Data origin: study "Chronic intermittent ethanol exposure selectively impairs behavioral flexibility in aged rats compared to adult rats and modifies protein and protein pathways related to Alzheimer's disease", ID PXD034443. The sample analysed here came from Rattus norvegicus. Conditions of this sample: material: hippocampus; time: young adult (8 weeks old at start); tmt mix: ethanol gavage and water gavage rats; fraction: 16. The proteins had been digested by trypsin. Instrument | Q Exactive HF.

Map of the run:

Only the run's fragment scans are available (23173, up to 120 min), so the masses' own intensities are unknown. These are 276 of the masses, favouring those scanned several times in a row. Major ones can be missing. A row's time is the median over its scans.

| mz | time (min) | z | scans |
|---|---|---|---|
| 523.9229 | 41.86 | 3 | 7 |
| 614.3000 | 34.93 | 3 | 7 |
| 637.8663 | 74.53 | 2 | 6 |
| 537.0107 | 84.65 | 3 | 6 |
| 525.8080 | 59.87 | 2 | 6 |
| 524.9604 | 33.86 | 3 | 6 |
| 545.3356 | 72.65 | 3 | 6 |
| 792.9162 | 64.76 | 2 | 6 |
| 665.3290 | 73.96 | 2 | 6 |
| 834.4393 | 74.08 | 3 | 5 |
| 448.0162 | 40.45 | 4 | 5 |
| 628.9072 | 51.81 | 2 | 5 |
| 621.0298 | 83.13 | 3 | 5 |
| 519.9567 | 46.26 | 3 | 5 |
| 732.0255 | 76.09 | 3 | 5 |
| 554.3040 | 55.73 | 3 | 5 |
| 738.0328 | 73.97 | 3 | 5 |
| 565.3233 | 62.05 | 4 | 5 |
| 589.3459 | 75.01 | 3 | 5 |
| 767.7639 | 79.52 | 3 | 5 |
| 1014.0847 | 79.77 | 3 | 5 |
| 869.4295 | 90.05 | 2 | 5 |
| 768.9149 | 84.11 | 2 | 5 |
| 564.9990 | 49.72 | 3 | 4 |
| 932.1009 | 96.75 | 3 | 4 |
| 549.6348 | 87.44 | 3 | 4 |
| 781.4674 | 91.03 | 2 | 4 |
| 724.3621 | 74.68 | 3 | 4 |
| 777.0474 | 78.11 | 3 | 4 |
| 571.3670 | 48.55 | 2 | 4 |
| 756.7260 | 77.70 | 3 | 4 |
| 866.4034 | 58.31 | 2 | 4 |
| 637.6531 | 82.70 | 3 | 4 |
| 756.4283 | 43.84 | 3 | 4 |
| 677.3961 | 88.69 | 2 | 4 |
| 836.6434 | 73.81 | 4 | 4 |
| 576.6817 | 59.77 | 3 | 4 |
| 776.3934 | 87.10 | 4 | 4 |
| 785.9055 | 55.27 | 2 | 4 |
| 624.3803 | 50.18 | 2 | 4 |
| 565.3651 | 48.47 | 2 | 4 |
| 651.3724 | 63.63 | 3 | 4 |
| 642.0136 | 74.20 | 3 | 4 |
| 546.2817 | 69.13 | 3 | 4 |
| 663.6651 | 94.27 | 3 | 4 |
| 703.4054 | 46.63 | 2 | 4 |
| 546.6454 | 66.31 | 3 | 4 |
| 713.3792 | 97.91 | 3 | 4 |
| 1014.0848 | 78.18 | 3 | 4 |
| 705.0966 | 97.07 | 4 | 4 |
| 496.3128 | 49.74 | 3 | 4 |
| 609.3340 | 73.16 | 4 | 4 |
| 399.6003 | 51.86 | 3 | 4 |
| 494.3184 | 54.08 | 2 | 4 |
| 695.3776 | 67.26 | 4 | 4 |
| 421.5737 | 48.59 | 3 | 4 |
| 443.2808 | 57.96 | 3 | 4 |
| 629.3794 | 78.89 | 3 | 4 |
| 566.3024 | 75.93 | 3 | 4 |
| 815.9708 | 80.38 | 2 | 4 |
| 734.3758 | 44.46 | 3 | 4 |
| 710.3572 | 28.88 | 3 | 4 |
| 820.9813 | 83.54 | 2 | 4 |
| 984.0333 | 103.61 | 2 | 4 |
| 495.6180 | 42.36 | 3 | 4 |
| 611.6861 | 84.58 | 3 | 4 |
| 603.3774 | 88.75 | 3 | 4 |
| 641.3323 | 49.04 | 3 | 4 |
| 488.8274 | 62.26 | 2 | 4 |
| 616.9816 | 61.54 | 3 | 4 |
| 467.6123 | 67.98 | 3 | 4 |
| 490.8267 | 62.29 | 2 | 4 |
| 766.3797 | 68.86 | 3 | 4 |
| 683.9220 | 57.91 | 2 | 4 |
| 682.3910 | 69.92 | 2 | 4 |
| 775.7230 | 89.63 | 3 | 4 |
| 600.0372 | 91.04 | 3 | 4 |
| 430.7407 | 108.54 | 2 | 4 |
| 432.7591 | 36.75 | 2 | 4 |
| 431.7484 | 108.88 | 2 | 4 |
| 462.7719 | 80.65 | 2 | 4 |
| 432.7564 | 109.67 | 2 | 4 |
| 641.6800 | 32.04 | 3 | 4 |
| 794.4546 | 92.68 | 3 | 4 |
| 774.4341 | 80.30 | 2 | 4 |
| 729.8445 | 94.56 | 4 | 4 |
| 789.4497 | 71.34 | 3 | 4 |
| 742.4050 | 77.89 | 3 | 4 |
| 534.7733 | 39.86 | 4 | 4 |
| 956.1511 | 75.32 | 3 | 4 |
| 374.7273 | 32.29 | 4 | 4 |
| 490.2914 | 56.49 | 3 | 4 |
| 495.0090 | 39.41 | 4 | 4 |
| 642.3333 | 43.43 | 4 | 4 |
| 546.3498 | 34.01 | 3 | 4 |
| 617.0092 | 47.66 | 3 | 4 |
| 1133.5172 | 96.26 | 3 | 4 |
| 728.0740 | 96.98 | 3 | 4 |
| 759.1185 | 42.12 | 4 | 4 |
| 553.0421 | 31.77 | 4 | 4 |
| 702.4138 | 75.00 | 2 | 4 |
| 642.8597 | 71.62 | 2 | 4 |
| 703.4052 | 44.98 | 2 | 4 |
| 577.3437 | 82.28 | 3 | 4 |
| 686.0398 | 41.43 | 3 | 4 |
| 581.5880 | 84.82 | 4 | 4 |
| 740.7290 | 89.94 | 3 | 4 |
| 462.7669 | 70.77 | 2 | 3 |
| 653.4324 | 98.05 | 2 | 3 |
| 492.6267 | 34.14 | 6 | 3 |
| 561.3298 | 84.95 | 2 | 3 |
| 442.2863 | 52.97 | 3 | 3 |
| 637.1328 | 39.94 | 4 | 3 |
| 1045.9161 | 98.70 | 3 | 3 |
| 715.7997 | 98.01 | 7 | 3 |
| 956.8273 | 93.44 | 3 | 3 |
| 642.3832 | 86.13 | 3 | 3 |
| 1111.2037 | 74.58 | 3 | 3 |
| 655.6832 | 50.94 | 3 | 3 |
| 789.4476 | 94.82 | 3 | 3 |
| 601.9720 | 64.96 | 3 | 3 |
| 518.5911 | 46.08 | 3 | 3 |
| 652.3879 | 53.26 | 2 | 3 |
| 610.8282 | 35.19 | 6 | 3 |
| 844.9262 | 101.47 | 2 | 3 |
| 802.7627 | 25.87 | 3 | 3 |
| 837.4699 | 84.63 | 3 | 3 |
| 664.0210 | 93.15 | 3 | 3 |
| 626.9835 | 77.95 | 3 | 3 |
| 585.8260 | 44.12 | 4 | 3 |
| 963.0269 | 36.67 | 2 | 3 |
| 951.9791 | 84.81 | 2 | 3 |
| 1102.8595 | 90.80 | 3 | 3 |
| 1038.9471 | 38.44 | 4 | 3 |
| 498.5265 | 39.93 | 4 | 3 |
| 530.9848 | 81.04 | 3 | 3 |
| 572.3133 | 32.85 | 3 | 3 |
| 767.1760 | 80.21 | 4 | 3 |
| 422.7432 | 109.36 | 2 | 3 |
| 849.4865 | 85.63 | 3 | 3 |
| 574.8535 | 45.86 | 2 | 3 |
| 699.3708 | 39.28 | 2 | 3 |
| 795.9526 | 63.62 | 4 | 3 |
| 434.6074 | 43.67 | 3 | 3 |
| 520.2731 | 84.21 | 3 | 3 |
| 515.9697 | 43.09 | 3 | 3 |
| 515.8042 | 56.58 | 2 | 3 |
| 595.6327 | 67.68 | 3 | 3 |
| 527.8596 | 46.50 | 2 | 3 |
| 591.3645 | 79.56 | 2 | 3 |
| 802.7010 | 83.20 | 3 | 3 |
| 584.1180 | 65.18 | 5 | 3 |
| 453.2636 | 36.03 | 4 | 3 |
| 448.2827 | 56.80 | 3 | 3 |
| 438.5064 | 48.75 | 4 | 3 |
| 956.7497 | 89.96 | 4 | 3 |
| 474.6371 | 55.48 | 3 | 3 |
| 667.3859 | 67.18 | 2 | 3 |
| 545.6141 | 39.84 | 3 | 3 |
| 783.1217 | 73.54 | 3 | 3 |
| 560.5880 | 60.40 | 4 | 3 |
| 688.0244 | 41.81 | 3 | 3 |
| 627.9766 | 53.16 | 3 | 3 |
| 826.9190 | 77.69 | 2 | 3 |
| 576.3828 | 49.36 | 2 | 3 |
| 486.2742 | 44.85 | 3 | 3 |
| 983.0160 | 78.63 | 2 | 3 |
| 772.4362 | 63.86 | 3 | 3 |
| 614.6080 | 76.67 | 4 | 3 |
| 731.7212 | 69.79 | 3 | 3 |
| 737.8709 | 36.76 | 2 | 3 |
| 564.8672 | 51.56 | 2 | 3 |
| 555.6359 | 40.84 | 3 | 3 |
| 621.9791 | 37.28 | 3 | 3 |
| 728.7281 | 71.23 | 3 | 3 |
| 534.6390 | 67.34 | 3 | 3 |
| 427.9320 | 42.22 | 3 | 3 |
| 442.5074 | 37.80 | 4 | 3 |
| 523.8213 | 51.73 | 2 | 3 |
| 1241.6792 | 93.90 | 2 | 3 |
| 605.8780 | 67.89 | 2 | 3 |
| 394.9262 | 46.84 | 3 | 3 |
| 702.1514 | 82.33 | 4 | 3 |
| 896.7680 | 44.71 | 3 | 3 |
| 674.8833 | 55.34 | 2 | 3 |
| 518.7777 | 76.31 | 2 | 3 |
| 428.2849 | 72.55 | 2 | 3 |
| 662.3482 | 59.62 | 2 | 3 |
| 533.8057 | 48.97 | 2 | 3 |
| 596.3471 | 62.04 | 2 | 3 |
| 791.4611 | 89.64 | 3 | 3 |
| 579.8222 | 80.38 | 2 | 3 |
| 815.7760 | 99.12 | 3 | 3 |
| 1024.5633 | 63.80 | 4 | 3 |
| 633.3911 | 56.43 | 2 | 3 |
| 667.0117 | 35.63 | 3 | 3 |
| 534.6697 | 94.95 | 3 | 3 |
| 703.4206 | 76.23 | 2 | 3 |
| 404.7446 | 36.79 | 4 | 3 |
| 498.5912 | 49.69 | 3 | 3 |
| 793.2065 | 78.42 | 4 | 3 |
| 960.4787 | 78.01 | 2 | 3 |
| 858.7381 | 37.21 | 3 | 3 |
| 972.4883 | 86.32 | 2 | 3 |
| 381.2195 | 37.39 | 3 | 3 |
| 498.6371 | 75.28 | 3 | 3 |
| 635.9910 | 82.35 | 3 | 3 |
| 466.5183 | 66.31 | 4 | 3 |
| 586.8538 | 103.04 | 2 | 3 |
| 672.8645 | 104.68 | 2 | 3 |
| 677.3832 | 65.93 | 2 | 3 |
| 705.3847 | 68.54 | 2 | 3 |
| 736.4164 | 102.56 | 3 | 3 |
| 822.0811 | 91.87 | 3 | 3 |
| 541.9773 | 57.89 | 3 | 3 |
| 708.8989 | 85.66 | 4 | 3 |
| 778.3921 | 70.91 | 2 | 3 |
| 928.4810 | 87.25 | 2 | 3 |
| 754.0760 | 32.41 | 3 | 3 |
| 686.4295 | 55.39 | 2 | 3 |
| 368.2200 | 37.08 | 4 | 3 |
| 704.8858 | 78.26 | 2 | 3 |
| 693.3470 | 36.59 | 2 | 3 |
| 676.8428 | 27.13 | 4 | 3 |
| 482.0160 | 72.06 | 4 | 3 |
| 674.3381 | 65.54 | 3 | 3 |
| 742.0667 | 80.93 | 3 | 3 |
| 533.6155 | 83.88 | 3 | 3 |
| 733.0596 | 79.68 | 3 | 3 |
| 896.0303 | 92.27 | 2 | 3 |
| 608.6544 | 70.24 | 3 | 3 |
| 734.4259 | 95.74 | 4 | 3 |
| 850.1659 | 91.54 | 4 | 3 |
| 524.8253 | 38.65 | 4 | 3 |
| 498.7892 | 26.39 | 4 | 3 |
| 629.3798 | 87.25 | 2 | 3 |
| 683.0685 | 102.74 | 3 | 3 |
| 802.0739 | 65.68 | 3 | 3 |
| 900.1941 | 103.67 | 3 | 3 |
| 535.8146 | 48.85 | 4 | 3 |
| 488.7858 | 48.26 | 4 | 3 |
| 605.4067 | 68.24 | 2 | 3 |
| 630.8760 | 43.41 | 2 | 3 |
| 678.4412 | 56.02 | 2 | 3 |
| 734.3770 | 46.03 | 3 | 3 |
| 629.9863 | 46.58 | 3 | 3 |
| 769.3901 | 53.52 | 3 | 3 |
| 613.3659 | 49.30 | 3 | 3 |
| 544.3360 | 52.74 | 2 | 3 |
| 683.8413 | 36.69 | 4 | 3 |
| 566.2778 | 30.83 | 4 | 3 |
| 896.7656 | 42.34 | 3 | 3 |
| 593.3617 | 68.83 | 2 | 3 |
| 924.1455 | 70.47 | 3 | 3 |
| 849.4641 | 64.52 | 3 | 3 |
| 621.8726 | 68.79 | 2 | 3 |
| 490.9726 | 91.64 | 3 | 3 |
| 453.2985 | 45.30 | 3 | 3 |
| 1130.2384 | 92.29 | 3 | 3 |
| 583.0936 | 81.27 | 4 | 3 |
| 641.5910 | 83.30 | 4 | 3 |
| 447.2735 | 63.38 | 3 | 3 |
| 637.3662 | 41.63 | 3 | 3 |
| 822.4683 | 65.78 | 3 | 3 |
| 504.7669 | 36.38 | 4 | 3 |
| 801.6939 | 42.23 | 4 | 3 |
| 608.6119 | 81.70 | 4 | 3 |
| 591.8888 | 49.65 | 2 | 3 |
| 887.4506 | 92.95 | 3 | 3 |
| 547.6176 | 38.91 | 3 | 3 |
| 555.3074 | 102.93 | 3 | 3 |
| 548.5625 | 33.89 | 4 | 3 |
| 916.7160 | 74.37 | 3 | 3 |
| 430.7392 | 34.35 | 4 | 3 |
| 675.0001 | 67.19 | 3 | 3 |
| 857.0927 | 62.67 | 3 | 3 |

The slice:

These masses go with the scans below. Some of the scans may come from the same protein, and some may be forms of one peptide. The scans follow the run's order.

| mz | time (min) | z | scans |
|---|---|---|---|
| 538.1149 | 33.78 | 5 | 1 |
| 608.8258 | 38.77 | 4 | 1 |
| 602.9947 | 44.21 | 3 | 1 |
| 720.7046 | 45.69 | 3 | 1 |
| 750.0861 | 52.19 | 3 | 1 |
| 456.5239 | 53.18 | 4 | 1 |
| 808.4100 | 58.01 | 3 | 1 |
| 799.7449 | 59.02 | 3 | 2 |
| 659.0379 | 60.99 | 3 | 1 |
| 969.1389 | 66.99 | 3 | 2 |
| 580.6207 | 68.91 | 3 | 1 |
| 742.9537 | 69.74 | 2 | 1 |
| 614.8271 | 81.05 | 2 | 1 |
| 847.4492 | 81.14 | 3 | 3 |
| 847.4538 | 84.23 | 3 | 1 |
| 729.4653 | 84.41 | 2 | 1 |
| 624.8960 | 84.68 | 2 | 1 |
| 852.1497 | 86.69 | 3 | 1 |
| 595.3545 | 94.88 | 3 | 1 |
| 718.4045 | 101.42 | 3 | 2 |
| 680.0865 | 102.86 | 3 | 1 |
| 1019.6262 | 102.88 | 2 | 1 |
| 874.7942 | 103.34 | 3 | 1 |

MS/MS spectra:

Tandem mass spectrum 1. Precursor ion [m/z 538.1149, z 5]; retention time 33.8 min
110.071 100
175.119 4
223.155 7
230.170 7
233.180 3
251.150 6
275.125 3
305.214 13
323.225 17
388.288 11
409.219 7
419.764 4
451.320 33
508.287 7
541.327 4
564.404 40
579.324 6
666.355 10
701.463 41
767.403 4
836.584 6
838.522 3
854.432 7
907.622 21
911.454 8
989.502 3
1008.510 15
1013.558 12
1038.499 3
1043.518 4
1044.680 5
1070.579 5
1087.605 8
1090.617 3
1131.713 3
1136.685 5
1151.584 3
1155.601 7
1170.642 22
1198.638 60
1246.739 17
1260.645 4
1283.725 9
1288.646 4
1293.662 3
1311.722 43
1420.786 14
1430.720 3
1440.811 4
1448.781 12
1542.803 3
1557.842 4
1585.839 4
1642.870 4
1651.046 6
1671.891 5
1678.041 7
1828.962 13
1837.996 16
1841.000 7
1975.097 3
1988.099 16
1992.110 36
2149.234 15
Rank 1: [+304.2071]-K[+304.2071]VAHSDK[+304.2071]PGSTSAVSFR [0.99]
From: Vesicle-associated membrane protein-associated protein A (Vapa, Q9Z270)
Marked peaks:
- imm H, 110.071
- b3, 907.622
- b6, 1246.739
- y10, 1008.510
- intact tag, 305.214
- y6, 666.355
- y9, 911.454
- y8, 854.432
- y4, 508.287
- y3, 409.219
- y5, 579.324
- b2, 836.584
- b4, 1044.680
- y1, 175.119
- y7, 767.403
- y13, 1642.870
- y11, 1440.811
- b5, 1131.713

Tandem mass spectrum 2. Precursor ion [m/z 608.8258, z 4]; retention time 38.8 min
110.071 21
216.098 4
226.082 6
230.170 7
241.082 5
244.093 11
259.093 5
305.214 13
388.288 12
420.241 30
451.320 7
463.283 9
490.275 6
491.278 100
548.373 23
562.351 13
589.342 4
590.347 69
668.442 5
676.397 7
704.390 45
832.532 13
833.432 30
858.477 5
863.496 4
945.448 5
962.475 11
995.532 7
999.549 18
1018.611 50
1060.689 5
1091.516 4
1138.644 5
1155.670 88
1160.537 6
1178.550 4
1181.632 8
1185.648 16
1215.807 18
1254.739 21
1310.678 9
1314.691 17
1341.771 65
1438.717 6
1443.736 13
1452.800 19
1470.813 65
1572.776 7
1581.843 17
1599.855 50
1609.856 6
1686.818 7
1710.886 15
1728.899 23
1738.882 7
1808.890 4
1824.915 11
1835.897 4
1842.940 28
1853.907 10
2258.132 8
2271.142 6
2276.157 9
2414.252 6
Rank 1: [+304.2071]-DAVNEEESVHWQRPK[+304.2071] [0.99]
From: Alpha-1-macroglobulin (A1m, Q63041)
Marked peaks:
- b2, 491.278
- y6, 1155.670
- b3, 590.347
- y8, 1341.771
- y9, 1470.813
- y5, 1018.611
- y10, 1599.855
- b4, 704.390
- b1, 420.241
- b5, 833.432
- y12, 1842.940
- y2, 548.373
- y11, 1728.899
- y7, 1254.739
- imm H, 110.071
- y9-18, 1452.800
- y10-18, 1581.843
- y11-18, 1710.886
- y4, 832.532
- intact tag, 305.214
- a3, 562.351
- int NE, 244.093
- b6, 962.475
- a2, 463.283
- y1, 451.320
- a4, 676.397
- b8-18, 1160.537
- int NE-18, 226.082
- int EE, 259.093
- int EE-18, 241.082
- y6-17, 1138.644
- b6-17, 945.448
- b8, 1178.550
- int NE-28, 216.098
- b7, 1091.516

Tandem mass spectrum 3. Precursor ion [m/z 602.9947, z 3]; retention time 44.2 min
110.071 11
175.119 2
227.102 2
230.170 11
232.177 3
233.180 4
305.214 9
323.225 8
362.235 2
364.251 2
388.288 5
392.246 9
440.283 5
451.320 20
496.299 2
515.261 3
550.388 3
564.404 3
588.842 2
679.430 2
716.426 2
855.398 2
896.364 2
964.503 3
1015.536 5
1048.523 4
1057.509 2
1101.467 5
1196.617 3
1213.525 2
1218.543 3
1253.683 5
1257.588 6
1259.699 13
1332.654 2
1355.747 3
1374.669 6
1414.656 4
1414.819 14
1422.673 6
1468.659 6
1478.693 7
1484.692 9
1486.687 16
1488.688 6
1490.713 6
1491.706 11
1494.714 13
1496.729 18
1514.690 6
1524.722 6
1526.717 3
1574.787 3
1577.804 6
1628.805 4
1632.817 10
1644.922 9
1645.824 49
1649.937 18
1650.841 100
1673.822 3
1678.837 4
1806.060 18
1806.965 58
Rank 1: [+304.2071]-GITSENEAEVK[+304.2071], carrying a sodium ion in place of a proton (+21.982 Da) at an undetermined site [0.40]; alternatively anything else [0.60]
From: Wolframin ER transmembrane glycoprotein (Wfs1, E9PT53), if the peptide is right
Marked peaks:
- precursor, 1806.965
- y1, 451.320
- intact tag, 305.214
- b9, 1257.588
- y6, 1015.536
- y2, 550.388
- b1, 362.235
- y9, 1332.654
- b7, 1057.509
- y3, 679.430

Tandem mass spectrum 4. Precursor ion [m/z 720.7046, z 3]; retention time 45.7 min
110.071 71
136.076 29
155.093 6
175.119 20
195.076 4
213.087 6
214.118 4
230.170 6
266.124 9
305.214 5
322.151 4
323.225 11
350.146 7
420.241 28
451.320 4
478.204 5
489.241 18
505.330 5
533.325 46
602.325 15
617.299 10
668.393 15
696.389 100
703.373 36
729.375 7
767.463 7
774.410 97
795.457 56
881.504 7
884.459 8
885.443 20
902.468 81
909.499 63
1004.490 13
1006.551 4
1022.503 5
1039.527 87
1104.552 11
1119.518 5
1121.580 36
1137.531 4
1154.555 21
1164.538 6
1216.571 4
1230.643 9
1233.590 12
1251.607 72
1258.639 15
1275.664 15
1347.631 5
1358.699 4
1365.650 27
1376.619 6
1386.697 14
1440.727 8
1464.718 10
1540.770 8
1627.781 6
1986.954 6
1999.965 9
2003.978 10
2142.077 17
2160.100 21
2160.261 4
Rank 1: [+304.2071]-DLYVNPN[+0.9840]HQATLGQER [0.99]
From: Brefeldin A-inhibited guanine nucleotide-exchange protein 2 (Arfgef2, Q7TSU1)
Marked peaks:
- b3, 696.389
- y7, 774.410
- y9, 1039.527
- y8, 902.468
- y11, 1251.607
- imm H, 110.071
- b5, 909.499
- b4, 795.457
- b2, 533.325
- y6, 703.373
- b7, 1121.580
- imm Y, 136.076
- b1, 420.241
- y12, 1365.650
- precursor, 2160.100
- y10, 1154.555
- y1, 175.119
- y8-17, 885.443
- y4, 489.241
- b8, 1258.639
- y5, 602.325
- a3, 668.393
- b9, 1386.697
- y11-18, 1233.590
- b7-17, 1104.552
- y13, 1464.718
- y11-18^2+, 617.299
- a8, 1230.643
- int HQ, 266.124
- y8-18, 884.459
- b11-18, 1540.770
- a4, 767.463
- int PN[+0.9840]H, 350.146
- a5, 881.504
- b10^2+, 729.375
- y14, 1627.781
- int PN[+0.9840], 213.087
- y12-18, 1347.631
- a2, 505.330
- int PN[+0.9840]HQ, 478.204
- intact tag, 305.214
- y9-17, 1022.503
- y10-17, 1137.531
- b6, 1006.551
- a9, 1358.699
- int VN, 214.118

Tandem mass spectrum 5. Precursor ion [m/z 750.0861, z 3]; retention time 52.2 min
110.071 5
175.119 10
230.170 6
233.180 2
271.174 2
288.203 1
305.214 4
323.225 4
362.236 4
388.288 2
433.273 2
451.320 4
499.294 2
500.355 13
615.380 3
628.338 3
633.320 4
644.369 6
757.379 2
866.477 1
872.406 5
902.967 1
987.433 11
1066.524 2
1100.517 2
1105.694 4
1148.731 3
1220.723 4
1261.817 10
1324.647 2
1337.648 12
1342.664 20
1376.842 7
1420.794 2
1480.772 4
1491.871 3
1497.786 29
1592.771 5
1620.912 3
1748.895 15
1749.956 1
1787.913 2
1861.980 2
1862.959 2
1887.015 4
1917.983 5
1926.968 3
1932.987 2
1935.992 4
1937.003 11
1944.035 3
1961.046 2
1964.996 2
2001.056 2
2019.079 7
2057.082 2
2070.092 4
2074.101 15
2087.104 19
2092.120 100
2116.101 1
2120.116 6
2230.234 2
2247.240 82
Rank 1: [+304.2071]-GHEEDDITK[+304.2071]DIVLR [0.99]
From: Wolframin ER transmembrane glycoprotein (Wfs1, E9PT53)
Marked peaks:
- b10, 1748.895
- y4, 500.355
- b6, 987.433
- y1, 175.119
- y8, 1261.817
- y9, 1376.842
- b5, 872.406
- imm H, 110.071
- b1, 362.236
- y13, 1887.015
- intact tag, 305.214
- b12-17, 1944.035
- y7, 1148.731
- b3, 628.338
- y10, 1491.871
- y11, 1620.912
- y5, 615.380
- b11, 1861.980
- b2, 499.294
- b12, 1961.046
- b4, 757.379
- b7, 1100.517
- y2-17, 271.174
- y12, 1749.956
- y12-18^2+, 866.477
- y2, 288.203

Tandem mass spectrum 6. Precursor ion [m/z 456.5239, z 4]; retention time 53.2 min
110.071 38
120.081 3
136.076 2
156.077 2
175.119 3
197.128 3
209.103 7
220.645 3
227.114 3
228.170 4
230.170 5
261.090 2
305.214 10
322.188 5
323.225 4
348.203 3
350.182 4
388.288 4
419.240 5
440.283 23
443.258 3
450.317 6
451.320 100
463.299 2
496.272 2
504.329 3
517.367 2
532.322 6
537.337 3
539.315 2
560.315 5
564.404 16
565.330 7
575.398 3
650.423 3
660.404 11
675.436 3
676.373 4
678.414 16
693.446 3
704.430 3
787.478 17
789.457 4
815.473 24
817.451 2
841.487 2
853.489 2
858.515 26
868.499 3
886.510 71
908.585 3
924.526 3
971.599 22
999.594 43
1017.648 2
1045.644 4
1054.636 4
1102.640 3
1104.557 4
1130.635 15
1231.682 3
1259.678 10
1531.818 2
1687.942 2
Rank 1: [+304.2071]-YPLHAIMEIK[+304.2071] [0.99]
From: Wolframin ER transmembrane glycoprotein (Wfs1, E9PT53)
Marked peaks:
- y1, 451.320
- b5, 886.510
- b6, 999.594
- imm H, 110.071
- a5, 858.515
- b4, 815.473
- a1, 440.283
- a6, 971.599
- a4, 787.478
- b3, 678.414
- y2, 564.404
- b7, 1130.635
- b3-18, 660.404
- b8, 1259.678
- intact tag, 305.214
- b2, 565.330
- int HA, 209.103
- int PLHAI, 532.322
- int PLHA, 419.240
- int LHA, 322.188
- int PLH, 348.203
- y3-18, 675.436
- a7, 1102.640
- a3, 650.423
- a8, 1231.682
- b5-18, 868.499
- a2, 537.337
- y3, 693.446
- imm Y, 136.076
- int ME, 261.090

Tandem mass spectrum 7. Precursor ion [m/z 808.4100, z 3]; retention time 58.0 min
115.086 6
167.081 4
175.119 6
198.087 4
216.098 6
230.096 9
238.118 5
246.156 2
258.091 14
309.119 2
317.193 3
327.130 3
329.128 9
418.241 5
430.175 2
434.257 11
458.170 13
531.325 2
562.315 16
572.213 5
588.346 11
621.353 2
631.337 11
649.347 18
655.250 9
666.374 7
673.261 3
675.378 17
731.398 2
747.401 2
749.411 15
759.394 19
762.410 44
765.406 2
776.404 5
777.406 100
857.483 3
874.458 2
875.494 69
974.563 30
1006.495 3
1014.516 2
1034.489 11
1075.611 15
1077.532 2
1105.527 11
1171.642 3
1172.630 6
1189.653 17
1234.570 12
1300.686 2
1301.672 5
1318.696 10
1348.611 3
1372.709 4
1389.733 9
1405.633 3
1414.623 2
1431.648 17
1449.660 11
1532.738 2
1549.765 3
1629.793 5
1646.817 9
Rank 1: [+304.2071]-EQSQPC[+57.0215]AENTVLSSGLTAAR [0.99]
From: Casein kinase II subunit alpha (Csnk2a2, A6JY05)
Marked peaks:
- b4, 777.406
- y9, 875.494
- y8, 762.410
- y10, 974.563
- b4-18, 759.394
- b3, 649.347
- y12, 1189.653
- y7, 675.378
- b10-18, 1431.648
- b2, 562.315
- a4, 749.411
- y11, 1075.611
- int PC[+57.0215], 258.091
- int PC[+57.0215]AE, 458.170
- b8, 1234.570
- b7, 1105.527
- b6, 1034.489
- y6, 588.346
- b1, 434.257
- b3-18, 631.337
- b10, 1449.660
- y13, 1318.696
- y16, 1646.817
- int PC[+57.0215]A, 329.128
- int PC[+57.0215]-28, 230.096
- y14, 1389.733
- y1, 175.119
- int QS, 216.098
- y12-17, 1172.630
- y16-17, 1629.793
- int PC[+57.0215]AEN, 572.213
- y4, 418.241
- y13-17, 1301.672
- y14-17, 1372.709
- int QS-18, 198.087
- y12-18, 1171.642
- y3, 317.193
- int PC[+57.0215]AENT, 673.261
- y9-18, 857.483
- a6, 1006.495
- b9, 1348.611
- y15, 1549.765
- y13-18, 1300.686
- y5, 531.325
- y15-17, 1532.738
- b5, 874.458
- y2, 246.156
- a3, 621.353
- a7, 1077.532

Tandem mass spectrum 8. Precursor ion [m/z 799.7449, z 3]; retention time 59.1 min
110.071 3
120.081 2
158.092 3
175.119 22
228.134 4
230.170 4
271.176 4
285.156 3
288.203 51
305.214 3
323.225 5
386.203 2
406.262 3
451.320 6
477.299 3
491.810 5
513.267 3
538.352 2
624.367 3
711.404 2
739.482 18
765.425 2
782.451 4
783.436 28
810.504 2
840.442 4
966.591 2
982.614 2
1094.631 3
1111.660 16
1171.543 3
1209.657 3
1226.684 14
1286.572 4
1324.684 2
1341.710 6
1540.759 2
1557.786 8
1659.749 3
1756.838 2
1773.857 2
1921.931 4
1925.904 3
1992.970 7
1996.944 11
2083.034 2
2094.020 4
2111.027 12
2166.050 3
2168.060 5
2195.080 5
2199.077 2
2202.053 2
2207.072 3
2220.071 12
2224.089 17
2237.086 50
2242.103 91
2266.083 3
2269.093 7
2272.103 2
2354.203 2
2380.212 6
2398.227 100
Rank 1: [+304.2071]-TAFSESEDDESRPAVALIR [0.99]
From: E3 ubiquitin-protein ligase (Hectd1, D3ZLS5)
Marked peaks:
- y2, 288.203
- y1, 175.119
- y7, 739.482
- y10, 1111.660
- y11, 1226.684
- b16, 1996.944
- y14, 1557.786
- y12, 1341.710
- y9^2+, 491.810
- b9, 1286.572
- b5, 840.442
- y2-17, 271.176
- b8, 1171.543
- b2, 477.299
- b15, 1925.904
- intact tag, 305.214
- b3, 624.367
- b1, 406.262
- y1-17, 158.092
- y11-17, 1209.657
- y10-17, 1094.631
- y9, 982.614
- y14-17, 1540.759
- y12-17, 1324.684
- imm F, 120.081
- y16, 1773.857
- b4, 711.404
- y16-17, 1756.838

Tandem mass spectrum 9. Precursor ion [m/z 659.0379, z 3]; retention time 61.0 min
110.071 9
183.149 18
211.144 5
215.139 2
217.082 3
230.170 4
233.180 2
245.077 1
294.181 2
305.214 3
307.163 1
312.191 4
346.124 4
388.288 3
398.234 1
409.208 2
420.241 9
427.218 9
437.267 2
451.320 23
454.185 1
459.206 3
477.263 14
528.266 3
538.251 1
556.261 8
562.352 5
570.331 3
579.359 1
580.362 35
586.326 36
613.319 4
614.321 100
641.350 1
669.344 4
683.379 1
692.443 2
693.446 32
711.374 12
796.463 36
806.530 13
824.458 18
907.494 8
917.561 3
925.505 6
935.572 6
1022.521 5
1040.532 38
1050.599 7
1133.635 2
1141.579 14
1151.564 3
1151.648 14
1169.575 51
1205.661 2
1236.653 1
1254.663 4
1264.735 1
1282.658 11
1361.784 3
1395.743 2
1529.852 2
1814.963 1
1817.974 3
Rank 1: [+304.2071]-DGHPITDELLEK[+304.2071] [0.99]
From: Neurolysin, mitochondrial (Nln, P42676)
Marked peaks:
- b3, 614.321
- b8, 1169.575
- b7, 1040.532
- a5, 796.463
- a3, 586.326
- y2, 580.362
- y3, 693.446
- y1, 451.320
- b5, 824.458
- int PI-28, 183.149
- y7, 1151.648
- a8, 1141.579
- b2, 477.263
- y4, 806.530
- b4, 711.374
- b9, 1282.658
- imm H, 110.071
- b1, 420.241
- int PITD, 427.218
- b6-18, 907.494
- int PITDE, 556.261
- y6, 1050.599
- y5, 935.572
- b6, 925.505
- int PI, 211.144
- b7-18, 1022.521
- y2-18, 562.352
- a9, 1254.663
- int TDE, 346.124
- int PIT, 312.191
- int PITDEL, 669.344
- int ITDE, 459.206
- y9, 1361.784
- b8-18, 1151.564
- intact tag, 305.214
- y5-18, 917.561
- int TD, 217.082
- int PIT-18, 294.181
- y7-18, 1133.635
- int IT, 215.139
- b10, 1395.743
- a4, 683.379
- int DE, 245.077
- y8, 1264.735

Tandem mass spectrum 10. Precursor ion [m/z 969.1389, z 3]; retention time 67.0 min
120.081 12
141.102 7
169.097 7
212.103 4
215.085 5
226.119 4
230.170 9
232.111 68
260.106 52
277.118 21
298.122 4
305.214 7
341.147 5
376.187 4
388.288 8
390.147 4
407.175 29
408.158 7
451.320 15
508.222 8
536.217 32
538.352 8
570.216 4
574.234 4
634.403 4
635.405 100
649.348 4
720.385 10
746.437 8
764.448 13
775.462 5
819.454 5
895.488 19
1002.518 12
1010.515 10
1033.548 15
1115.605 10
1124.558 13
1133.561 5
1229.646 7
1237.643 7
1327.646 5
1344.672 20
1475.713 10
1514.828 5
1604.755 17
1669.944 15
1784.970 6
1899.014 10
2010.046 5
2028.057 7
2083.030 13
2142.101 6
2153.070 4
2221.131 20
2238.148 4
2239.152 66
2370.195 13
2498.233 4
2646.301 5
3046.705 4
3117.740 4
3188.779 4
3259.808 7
Rank 1: C[+57.0215]VFEMPNENDK[+304.2071]LNDMEPSK[+304.2071] [0.99]
From: Vesicle-associated membrane protein-associated protein A (Vapa, Q9Z270)
Marked peaks:
- y3, 635.405
- a2, 232.111
- y14, 2239.152
- b2, 260.106
- b4, 536.217
- b3, 407.175
- int FE, 277.118
- y14-18, 2221.131
- y5, 895.488
- y9, 1669.944
- y1, 451.320
- y15, 2370.195
- y7, 1124.558
- y4, 764.448
- imm F, 120.081
- int PNENDK[+304.2071], 1002.518
- y6, 1010.515
- y11, 1899.014
- y2, 538.352
- y4-18, 746.437
- a4, 508.222
- intact tag, 305.214
- int FEM, 408.158
- y8, 1237.643
- y12, 2028.057
- y10, 1784.970
- y13, 2142.101
- int PNE, 341.147
- int NDK[+304.2071]L, 775.462
- y17, 2646.301
- y12-18, 2010.046
- int PN, 212.103
- int PNEND, 570.216
- int VFE, 376.187
- int FEM-18, 390.147

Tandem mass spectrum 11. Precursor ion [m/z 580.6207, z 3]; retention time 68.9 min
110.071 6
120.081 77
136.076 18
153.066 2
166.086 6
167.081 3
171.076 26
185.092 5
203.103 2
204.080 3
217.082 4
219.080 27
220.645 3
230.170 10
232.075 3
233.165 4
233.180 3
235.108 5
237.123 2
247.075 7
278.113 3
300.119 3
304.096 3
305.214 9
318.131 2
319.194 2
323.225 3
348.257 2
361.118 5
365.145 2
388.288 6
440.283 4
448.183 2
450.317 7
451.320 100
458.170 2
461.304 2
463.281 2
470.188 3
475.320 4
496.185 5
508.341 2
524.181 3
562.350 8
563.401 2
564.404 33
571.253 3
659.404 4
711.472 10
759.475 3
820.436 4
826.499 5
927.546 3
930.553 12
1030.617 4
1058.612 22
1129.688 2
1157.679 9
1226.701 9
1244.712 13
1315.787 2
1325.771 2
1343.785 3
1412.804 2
Rank 1: DMGGYSTTTDFIK[+304.2071] [0.99]
From: Isocitrate dehydrogenase [NAD] subunit beta, mitochondrial (Idh3B, Q68FX0)
Marked peaks:
- y1, 451.320
- imm F, 120.081
- y2, 564.404
- a2, 219.080
- imm Y, 136.076
- y3, 711.472
- intact tag, 305.214
- b2, 247.075
- y4, 826.499
- b4, 361.118
- int TT-18, 185.092
- a5, 496.185
- int TD, 217.082
- b3, 304.096
- b5, 524.181
- int GGY, 278.113
- y5, 927.546
- int TTD-18, 300.119
- int TT, 203.103
- int GGYS, 365.145
- int TTD, 318.131

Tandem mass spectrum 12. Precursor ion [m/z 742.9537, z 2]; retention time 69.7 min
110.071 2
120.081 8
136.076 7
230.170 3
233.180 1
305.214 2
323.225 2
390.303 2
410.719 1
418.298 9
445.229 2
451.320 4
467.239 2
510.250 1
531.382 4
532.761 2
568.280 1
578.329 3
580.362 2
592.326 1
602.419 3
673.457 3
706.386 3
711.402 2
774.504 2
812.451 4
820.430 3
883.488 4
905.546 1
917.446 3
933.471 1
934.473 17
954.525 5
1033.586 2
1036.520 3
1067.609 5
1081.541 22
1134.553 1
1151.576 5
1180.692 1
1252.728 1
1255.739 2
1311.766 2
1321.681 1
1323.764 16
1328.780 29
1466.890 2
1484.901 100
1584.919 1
Rank 1: [+304.2071]-LLAATMEK[+304.2071] [0.99]
From: E3 ubiquitin-protein ligase (Hectd1, D3ZLS5)
Marked peaks:
- precursor, 1484.901
- b1, 418.298
- y7, 1067.609
- y6, 954.525
- y1, 451.320
- y5, 883.488
- y4, 812.451
- b2, 531.382
- b3, 602.419
- b4, 673.457
- b5, 774.504
- intact tag, 305.214
- y3, 711.402
- y2, 580.362
- a1, 390.303
- b6, 905.546

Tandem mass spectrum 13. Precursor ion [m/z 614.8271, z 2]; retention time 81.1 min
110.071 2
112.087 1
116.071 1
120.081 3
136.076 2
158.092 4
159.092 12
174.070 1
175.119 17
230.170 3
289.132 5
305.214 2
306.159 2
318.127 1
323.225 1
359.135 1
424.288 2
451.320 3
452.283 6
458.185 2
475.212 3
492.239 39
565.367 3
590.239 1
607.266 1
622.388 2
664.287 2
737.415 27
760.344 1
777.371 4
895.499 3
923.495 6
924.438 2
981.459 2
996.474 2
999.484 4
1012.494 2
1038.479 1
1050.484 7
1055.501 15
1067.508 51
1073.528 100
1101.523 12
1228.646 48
Rank 1: [+304.2071]-FLGDWMR [0.99]
From: Wolframin ER transmembrane glycoprotein (Wfs1, E9PT53)
Marked peaks:
- precursor, 1228.646
- y3, 492.239
- b4, 737.415
- y1, 175.119
- imm W, 159.092
- b5, 923.495
- b1, 452.283
- y2-17, 289.132
- y6, 777.371
- y1-17, 158.092
- a5, 895.499
- imm F, 120.081
- b2, 565.367
- y3-17, 475.212
- y2, 306.159
- y5, 664.287
- b3, 622.388
- a1, 424.288
- intact tag, 305.214
- imm R-17, 112.087
- y6-17, 760.344
- y4-17, 590.239
- int GDW, 359.135
- y4, 607.266

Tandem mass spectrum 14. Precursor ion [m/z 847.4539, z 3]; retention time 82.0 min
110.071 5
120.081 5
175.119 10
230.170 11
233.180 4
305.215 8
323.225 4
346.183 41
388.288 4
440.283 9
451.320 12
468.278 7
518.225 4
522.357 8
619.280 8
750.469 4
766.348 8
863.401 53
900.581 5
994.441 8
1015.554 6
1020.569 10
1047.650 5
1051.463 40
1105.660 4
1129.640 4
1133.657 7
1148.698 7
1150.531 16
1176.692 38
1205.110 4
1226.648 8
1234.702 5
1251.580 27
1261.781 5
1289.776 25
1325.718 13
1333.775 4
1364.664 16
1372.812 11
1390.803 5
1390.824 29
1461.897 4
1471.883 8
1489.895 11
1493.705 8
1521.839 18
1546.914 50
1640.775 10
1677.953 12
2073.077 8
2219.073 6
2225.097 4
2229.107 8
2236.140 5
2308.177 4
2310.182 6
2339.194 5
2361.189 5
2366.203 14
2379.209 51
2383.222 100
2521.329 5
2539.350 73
Rank 1: [+304.2071]-YK[+304.2071]FEITVGMPFGTN[+0.9840]GNR [0.98]
From: Wolframin ER transmembrane glycoprotein (Wfs1, E9PT53)
Marked peaks:
- y8, 863.401
- b8, 1546.914
- y3, 346.183
- y10, 1051.463
- b4, 1176.692
- b6, 1390.824
- y12, 1251.580
- b5, 1289.776
- y11, 1150.531
- y13, 1364.664
- b9, 1677.953
- b7, 1489.895
- b6-18, 1372.812
- y1, 175.119
- y15, 1640.775
- a1, 440.283
- y14, 1493.705
- intact tag, 305.215
- y6, 619.280
- y16, 2073.077
- y9, 994.441
- y7, 766.348
- b7-18, 1471.883
- a4, 1148.698
- b1, 468.278
- a5, 1261.781
- imm F, 120.081
- b3, 1047.650
- b2, 900.581
- int PFGTN[+0.9840], 518.225
- a7, 1461.897

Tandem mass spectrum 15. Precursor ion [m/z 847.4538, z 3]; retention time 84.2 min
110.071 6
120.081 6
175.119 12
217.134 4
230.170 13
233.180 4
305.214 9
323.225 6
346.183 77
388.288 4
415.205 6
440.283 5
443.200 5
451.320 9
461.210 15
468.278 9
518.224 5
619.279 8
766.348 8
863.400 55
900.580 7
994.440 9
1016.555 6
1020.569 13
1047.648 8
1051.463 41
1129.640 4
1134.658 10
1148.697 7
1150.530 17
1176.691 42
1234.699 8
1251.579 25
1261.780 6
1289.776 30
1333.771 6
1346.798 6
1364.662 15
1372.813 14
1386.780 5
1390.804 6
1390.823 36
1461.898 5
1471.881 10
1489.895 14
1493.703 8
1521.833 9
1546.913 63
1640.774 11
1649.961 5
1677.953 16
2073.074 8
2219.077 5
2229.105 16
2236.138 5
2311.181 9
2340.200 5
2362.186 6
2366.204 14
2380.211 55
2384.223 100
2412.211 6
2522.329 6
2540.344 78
Same precursor as scan 14, but 2 min later. Recurring here: that scan's y9, y10, y11, y12, y13, y14, y15 and y16.
Rank 1: [+304.2071]-YK[+304.2071]FEITVGMPFGTN[+0.9840]GNR [0.98]
From: Wolframin ER transmembrane glycoprotein (Wfs1, E9PT53)
Marked peaks:
- precursor, 2540.344
- y3, 346.183
- b8, 1546.913
- y8, 863.400
- b4, 1176.691
- y10, 1051.463
- b6, 1390.823
- b5, 1289.776
- y12, 1251.579
- y11, 1150.530
- b9, 1677.953
- y4, 461.210
- y13, 1364.662
- b7, 1489.895
- b6-18, 1372.813
- y1, 175.119
- y15, 1640.774
- b7-18, 1471.881
- intact tag, 305.214
- y9, 994.440
- b1, 468.278
- y6, 619.279
- y14, 1493.703
- y7, 766.348
- y16, 2073.074
- b3, 1047.648
- a4, 1148.697
- b2, 900.580
- imm F, 120.081
- a5, 1261.780
- int PFGTN[+0.9840], 518.224
- y4-18, 443.200
- a9, 1649.961
- a7, 1461.898
- a1, 440.283

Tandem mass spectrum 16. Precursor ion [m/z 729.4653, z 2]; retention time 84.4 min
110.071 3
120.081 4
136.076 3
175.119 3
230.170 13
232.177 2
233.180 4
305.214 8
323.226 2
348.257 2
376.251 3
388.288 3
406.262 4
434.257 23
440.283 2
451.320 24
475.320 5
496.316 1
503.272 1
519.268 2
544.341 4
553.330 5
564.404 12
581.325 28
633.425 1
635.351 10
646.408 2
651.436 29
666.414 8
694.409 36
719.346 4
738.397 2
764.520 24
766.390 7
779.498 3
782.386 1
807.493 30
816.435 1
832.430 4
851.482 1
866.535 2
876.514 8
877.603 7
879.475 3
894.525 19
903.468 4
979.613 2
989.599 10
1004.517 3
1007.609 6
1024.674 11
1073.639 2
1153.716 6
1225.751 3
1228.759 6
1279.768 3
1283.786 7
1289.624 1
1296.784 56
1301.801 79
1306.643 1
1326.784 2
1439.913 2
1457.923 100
Rank 1: [+304.2071]-EFILSLK[+304.2071] [0.99]
From: Neurolysin, mitochondrial (Nln, P42676)
Marked peaks:
- precursor, 1457.923
- b3, 694.409
- b4, 807.493
- y3, 651.436
- b2, 581.325
- y4, 764.520
- y1, 451.320
- b1, 434.257
- b5, 894.525
- y2, 564.404
- y6, 1024.674
- b6-18, 989.599
- a3, 666.414
- intact tag, 305.214
- b5-18, 876.514
- y5, 877.603
- b6, 1007.609
- a2, 553.330
- a1, 406.262
- imm F, 120.081
- a4, 779.498
- a5, 866.535
- a6, 979.613
- y3-18, 633.425

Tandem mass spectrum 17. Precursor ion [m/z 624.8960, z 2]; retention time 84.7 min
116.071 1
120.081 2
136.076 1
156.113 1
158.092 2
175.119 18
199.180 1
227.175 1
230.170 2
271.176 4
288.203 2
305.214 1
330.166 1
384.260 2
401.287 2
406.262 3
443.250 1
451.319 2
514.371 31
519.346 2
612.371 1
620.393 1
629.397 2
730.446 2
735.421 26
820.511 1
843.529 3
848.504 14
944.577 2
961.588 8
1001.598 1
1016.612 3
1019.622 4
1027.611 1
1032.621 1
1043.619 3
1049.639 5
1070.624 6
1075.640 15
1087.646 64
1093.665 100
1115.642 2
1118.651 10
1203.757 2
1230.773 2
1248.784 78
Rank 1: [+304.2071]-TLTDLLLR [0.99]
From: Wolframin ER transmembrane glycoprotein (Wfs1, E9PT53)
Marked peaks:
- precursor, 1248.784
- y4, 514.371
- b4, 735.421
- y1, 175.119
- b5, 848.504
- b6, 961.588
- y2-17, 271.176
- y7, 843.529
- b1, 406.262
- y1-17, 158.092
- y6, 730.446
- b2, 519.346
- y5, 629.397
- y2, 288.203
- y3, 401.287
- y3-17, 384.260
- int LTDL, 443.250
- b3, 620.393
- a5, 820.511
- int LTD, 330.166
- intact tag, 305.214
- y5-17, 612.371

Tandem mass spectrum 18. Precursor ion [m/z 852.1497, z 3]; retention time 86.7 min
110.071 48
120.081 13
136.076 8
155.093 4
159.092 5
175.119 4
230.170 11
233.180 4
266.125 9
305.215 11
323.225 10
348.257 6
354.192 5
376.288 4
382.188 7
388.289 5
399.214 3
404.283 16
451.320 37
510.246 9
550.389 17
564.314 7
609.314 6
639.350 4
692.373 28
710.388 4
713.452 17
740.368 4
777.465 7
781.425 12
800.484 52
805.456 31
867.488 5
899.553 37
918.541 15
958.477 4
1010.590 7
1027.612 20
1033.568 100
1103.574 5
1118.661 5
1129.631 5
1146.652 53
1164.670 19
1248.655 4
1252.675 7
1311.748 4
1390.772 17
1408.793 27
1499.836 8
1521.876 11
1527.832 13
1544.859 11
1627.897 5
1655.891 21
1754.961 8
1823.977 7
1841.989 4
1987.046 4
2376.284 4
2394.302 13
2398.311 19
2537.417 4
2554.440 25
Rank 1: [+304.2071]-VC[+57.0215]QILDIPFHQVSYVK[+304.2071] [0.99]
From: Mitochondrial tRNA-specific 2-thiouridylase 1 (Trmu, B1WC37)
Marked peaks:
- b6, 1033.568
- b7, 1146.652
- y4, 800.484
- imm H, 110.071
- y1, 451.320
- y5, 899.553
- b4, 805.456
- b3, 692.373
- y9, 1408.793
- precursor, 2554.440
- b11, 1655.891
- y6, 1027.612
- y7, 1164.670
- y2, 550.389
- b9, 1390.772
- y3, 713.452
- b1, 404.283
- b5, 918.541
- b10, 1527.832
- imm F, 120.081
- y10, 1521.876
- intact tag, 305.215
- int PFHQ, 510.246
- int HQ, 266.125
- b12, 1754.961
- imm Y, 136.076
- a10, 1499.836
- b2, 564.314
- y6-17, 1010.590
- b13-18, 1823.977
- int PFH, 382.188
- a4, 777.465
- int PFHQV, 609.314
- a11, 1627.897
- b7-17, 1129.631
- a7, 1118.661
- b13, 1841.989
- y8, 1311.748
- a1, 376.288
- b14-18, 1987.046

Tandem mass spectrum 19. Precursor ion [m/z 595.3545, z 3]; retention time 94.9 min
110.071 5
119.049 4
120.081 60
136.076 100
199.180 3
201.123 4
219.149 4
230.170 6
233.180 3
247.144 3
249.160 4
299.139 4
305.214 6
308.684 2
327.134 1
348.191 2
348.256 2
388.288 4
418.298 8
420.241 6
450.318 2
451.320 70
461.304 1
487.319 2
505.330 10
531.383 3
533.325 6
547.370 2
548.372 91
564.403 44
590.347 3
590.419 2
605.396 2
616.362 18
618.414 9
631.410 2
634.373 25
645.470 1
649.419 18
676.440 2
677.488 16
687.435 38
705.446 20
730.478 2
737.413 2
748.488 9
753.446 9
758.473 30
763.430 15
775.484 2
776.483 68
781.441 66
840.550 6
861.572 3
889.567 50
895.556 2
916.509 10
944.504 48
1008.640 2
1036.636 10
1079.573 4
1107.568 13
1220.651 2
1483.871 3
Rank 1: [+304.2071]-DLTFYYLIK[+304.2071] [0.99]
From: Alpha-1-macroglobulin (A1m, Q63041)
Marked peaks:
- imm Y, 136.076
- y1, 451.320
- b4, 781.441
- imm F, 120.081
- b5, 944.504
- y2, 564.403
- b3, 634.373
- b3-18, 616.362
- y3, 677.488
- b4-18, 763.430
- b6, 1107.568
- a5, 916.509
- a2, 505.330
- a4, 753.446
- intact tag, 305.214
- b2, 533.325
- y4, 840.550
- b1, 420.241
- a6, 1079.573
- int YY-28, 299.139
- b7, 1220.651
- int YY, 327.134

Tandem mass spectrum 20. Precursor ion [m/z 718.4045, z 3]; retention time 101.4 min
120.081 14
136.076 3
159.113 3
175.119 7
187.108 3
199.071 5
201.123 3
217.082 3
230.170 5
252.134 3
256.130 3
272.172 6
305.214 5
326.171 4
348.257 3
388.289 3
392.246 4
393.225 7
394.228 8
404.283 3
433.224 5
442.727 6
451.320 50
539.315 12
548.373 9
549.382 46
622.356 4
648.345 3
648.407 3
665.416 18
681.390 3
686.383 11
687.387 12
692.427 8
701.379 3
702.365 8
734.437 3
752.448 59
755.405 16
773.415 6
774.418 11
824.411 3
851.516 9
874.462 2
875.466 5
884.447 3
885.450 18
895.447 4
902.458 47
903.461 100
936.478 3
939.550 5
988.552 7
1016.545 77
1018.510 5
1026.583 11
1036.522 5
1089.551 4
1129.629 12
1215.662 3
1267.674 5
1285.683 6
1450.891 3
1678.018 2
Rank 1: [+304.2071]-SFFSEIISSVSDVK[+304.2071] [0.99]
From: Serine/threonine-protein phosphatase 2A 55 kDa regulatory subunit B gamma isoform (Ppp2r2c, P97888)
Marked peaks:
- y4, 752.448
- y1, 451.320
- b5, 902.458
- y3, 665.416
- b4-18, 755.405
- imm F, 120.081
- b2, 539.315
- b3, 686.383
- y5, 851.516
- b4, 773.415
- intact tag, 305.214
- b1, 392.246
- y4-18, 734.437
- b8, 1215.662
- b5-18, 884.447
- a5, 874.462

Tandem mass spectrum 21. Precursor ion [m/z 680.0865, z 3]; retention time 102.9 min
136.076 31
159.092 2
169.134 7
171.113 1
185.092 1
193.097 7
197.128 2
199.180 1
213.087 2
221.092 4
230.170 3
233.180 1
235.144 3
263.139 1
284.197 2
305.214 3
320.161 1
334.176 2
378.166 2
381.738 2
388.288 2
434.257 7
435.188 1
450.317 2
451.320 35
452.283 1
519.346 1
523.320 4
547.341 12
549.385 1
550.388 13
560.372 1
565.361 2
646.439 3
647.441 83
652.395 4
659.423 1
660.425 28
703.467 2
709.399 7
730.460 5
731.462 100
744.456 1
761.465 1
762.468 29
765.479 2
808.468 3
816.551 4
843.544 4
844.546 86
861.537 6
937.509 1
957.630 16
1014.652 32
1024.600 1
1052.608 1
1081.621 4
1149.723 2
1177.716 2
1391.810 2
Rank 1: [+304.2071]-EILALIGYVDPVK[+304.2071] [0.99]
From: Calcium-independent phospholipase A2-gamma (Pnpla8, D3ZRC4)
Marked peaks:
- b4, 731.462
- b5, 844.546
- y3, 647.441
- y1, 451.320
- b7, 1014.652
- imm Y, 136.076
- y4, 762.468
- b3, 660.425
- b6, 957.630
- y2, 550.388
- b2, 547.341
- int GY-28, 193.097
- int PV-28, 169.134
- b1, 434.257
- y5, 861.537
- int GY, 221.092
- a5, 816.551
- y7, 1081.621
- int YV-28, 235.144
- intact tag, 305.214
- b8, 1177.716
- int PV, 197.128
- a8, 1149.723
- int LIG, 284.197
- a4, 703.467
- int YVD, 378.166
- int DP, 213.087
- y4^2+, 381.738
- int IGY, 334.176
- b10, 1391.810
- int DP-28, 185.092
- int IG, 171.113
- y4-18, 744.456
- int GYVD, 435.188
- a2, 519.346
- y6, 1024.600
- int GYV, 320.161
- int YV, 263.139
Looks chimeric with: [+304.2071]-FAWVEADGVNC[+57.0215]IMGVLSNK[+304.2071] (4+, m/z 680.36): b2 523.320, y2 565.361, y3 652.395, b3 709.399, y4 765.479, b4 808.468, b5 937.509, y7 1052.608

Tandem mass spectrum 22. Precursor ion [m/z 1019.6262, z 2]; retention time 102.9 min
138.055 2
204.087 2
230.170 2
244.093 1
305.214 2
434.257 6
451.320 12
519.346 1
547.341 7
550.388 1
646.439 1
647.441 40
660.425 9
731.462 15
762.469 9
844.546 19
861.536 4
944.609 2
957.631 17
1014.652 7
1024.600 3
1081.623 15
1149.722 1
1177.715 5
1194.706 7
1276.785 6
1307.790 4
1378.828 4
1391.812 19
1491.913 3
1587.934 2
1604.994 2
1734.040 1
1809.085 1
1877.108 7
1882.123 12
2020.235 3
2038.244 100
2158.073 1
Same neutral mass as scan 21, at another charge and at about the same time. The peaks in common include scan 21's b10, y1, y2, y3, y4, y5, y6 and y7.
Rank 1: [+304.2071]-EILALIGYVDPVK[+304.2071] [0.99]
From: Calcium-independent phospholipase A2-gamma (Pnpla8, D3ZRC4)
Marked peaks:
- precursor, 2038.244
- y3, 647.441
- b5, 844.546
- b10, 1391.812
- b6, 957.631
- y7, 1081.623
- b4, 731.462
- y1, 451.320
- y4, 762.469
- b3, 660.425
- y8, 1194.706
- b7, 1014.652
- b2, 547.341
- b1, 434.257
- b9, 1276.785
- b8, 1177.715
- y9, 1307.790
- y10, 1378.828
- y5, 861.536
- y6, 1024.600
- y11, 1491.913
- y12, 1604.994
- b12, 1587.934
- intact tag, 305.214
- a8, 1149.722
- a2, 519.346
- y2, 550.388

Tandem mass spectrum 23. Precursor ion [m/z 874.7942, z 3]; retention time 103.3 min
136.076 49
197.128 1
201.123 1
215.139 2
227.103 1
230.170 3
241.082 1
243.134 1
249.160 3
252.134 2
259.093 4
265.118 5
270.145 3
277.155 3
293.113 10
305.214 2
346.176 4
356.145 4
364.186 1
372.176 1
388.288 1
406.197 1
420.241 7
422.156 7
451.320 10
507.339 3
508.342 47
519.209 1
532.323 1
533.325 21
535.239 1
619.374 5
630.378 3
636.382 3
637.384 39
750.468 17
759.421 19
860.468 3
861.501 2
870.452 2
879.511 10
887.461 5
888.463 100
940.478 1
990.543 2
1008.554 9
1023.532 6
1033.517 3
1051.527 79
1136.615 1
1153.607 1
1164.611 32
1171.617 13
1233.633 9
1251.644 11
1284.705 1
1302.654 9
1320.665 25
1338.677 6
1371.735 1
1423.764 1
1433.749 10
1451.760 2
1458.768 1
Rank 1: [+304.2071]-DLPEEYLSSIYEEIEGK[+304.2071] [0.99]
From: Brefeldin A-inhibited guanine nucleotide-exchange protein 2 (Arfgef2, Q7TSU1)
Marked peaks:
- b5, 888.463
- b6, 1051.527
- imm Y, 136.076
- y2, 508.342
- y3, 637.384
- b7, 1164.611
- b9-18, 1320.665
- b2, 533.325
- b4, 759.421
- y4, 750.468
- y7, 1171.617
- b8, 1251.644
- int EY, 293.113
- y5, 879.511
- y1, 451.320
- b10-18, 1433.749
- b8-18, 1233.633
- y6, 1008.554
- b1, 420.241
- int EEY, 422.156
- a6, 1023.532
- b9, 1338.677
- y3-18, 619.374
- int EY-28, 265.118
- int PEE, 356.145
- int YLS-18, 346.176
- int EE, 259.093
- b3, 630.378
- int YL, 277.155
- int YL-28, 249.160
- b6-18, 1033.517
- a5, 860.468
- intact tag, 305.214
- y5-18, 861.501
- b10, 1451.760
- b5-18, 870.452
- y6-18, 990.543
- int EI-28, 215.139
- y7-18, 1153.607
- a7, 1136.615
- int EYL, 406.197
- int EEYL, 535.239
- int EI, 243.134
- y10, 1458.768
- int LS, 201.123
- int PEEY, 519.209
- y9, 1371.735
- y8, 1284.705
- int EE-18, 241.082
- int PE, 227.103
- int EEI, 372.176
- a10, 1423.764
- int YLS, 364.186

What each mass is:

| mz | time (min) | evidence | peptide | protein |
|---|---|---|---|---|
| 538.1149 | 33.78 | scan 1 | [+304.2071]-K[+304.2071]VAHSDK[+304.2071]PGSTSAVSFR | Vapa |
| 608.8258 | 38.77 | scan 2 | [+304.2071]-DAVNEEESVHWQRPK[+304.2071] | A1m |
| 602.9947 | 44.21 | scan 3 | [+304.2071]-GITSENEAEVK[+304.2071] plus a sodium ion in place of a proton (+21.982 Da), site not determined (only a guess) | Wfs1, if the peptide is right |
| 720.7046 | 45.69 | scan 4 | [+304.2071]-DLYVNPN[+0.9840]HQATLGQER | Arfgef2 |
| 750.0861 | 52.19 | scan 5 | [+304.2071]-GHEEDDITK[+304.2071]DIVLR | Wfs1 |
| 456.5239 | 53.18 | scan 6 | [+304.2071]-YPLHAIMEIK[+304.2071] | Wfs1 |
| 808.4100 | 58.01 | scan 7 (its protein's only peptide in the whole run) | [+304.2071]-EQSQPC[+57.0215]AENTVLSSGLTAAR | Csnk2a2 (rests on one peptide) |
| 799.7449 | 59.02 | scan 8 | [+304.2071]-TAFSESEDDESRPAVALIR | Hectd1 |
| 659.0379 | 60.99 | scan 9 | [+304.2071]-DGHPITDELLEK[+304.2071] | Nln |
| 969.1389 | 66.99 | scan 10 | C[+57.0215]VFEMPNENDK[+304.2071]LNDMEPSK[+304.2071] | Vapa |
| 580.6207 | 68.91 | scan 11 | DMGGYSTTTDFIK[+304.2071] | Idh3B |
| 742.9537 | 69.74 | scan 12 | [+304.2071]-LLAATMEK[+304.2071] | Hectd1 |
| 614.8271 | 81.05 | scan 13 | [+304.2071]-FLGDWMR | Wfs1 |
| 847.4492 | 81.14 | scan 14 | [+304.2071]-YK[+304.2071]FEITVGMPFGTN[+0.9840]GNR | Wfs1 |
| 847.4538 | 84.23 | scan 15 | [+304.2071]-YK[+304.2071]FEITVGMPFGTN[+0.9840]GNR | Wfs1 |
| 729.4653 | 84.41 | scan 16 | [+304.2071]-EFILSLK[+304.2071] | Nln |
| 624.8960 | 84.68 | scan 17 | [+304.2071]-TLTDLLLR | Wfs1 |
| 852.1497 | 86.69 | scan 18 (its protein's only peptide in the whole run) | [+304.2071]-VC[+57.0215]QILDIPFHQVSYVK[+304.2071] | Trmu (rests on one peptide) |
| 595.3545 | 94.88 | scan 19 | [+304.2071]-DLTFYYLIK[+304.2071] | A1m |
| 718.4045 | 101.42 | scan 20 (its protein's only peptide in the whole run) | [+304.2071]-SFFSEIISSVSDVK[+304.2071] | Ppp2r2c (rests on one peptide) |
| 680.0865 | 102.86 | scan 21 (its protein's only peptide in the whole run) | [+304.2071]-EILALIGYVDPVK[+304.2071] | Pnpla8 (rests on one peptide) |
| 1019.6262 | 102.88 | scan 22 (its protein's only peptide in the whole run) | [+304.2071]-EILALIGYVDPVK[+304.2071] | Pnpla8 (rests on one peptide) |
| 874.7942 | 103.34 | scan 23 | [+304.2071]-DLPEEYLSSIYEEIEGK[+304.2071] | Arfgef2 |

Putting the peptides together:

- Scans 1 and 10: 2 peptides of Vesicle-associated membrane protein-associated protein A (Vapa, Q9Z270). These scans cover residues 128-146 and 205-221 of its 249 residues.
- Scans 2 and 19: 2 peptides of Alpha-1-macroglobulin (A1m, Q63041). These scans cover residues 491-499 and 1187-1201 of its 1500 residues.
- Scans 4 and 23: 2 peptides of Brefeldin A-inhibited guanine nucleotide-exchange protein 2 (Arfgef2, Q7TSU1). These scans cover residues 587-602 and 816-832 of its 1791 residues.
- Scans 5, 6, 13, 14, 15 and 17: 5 peptides of Wolframin ER transmembrane glycoprotein (Wfs1, E9PT53). These scans cover residues 346-355, 431-438, 781-787 and 828-858 of its 943 residues. Scan 3 may belong here too.
- Scans 8 and 12: 2 peptides of E3 ubiquitin-protein ligase (Hectd1, D3ZLS5). These scans cover residues 948-966 and 2598-2605 of its 2610 residues.
- Scans 9 and 16: 2 peptides of Neurolysin, mitochondrial (Nln, P42676). These scans cover residues 335-341 and 551-562 of its 704 residues.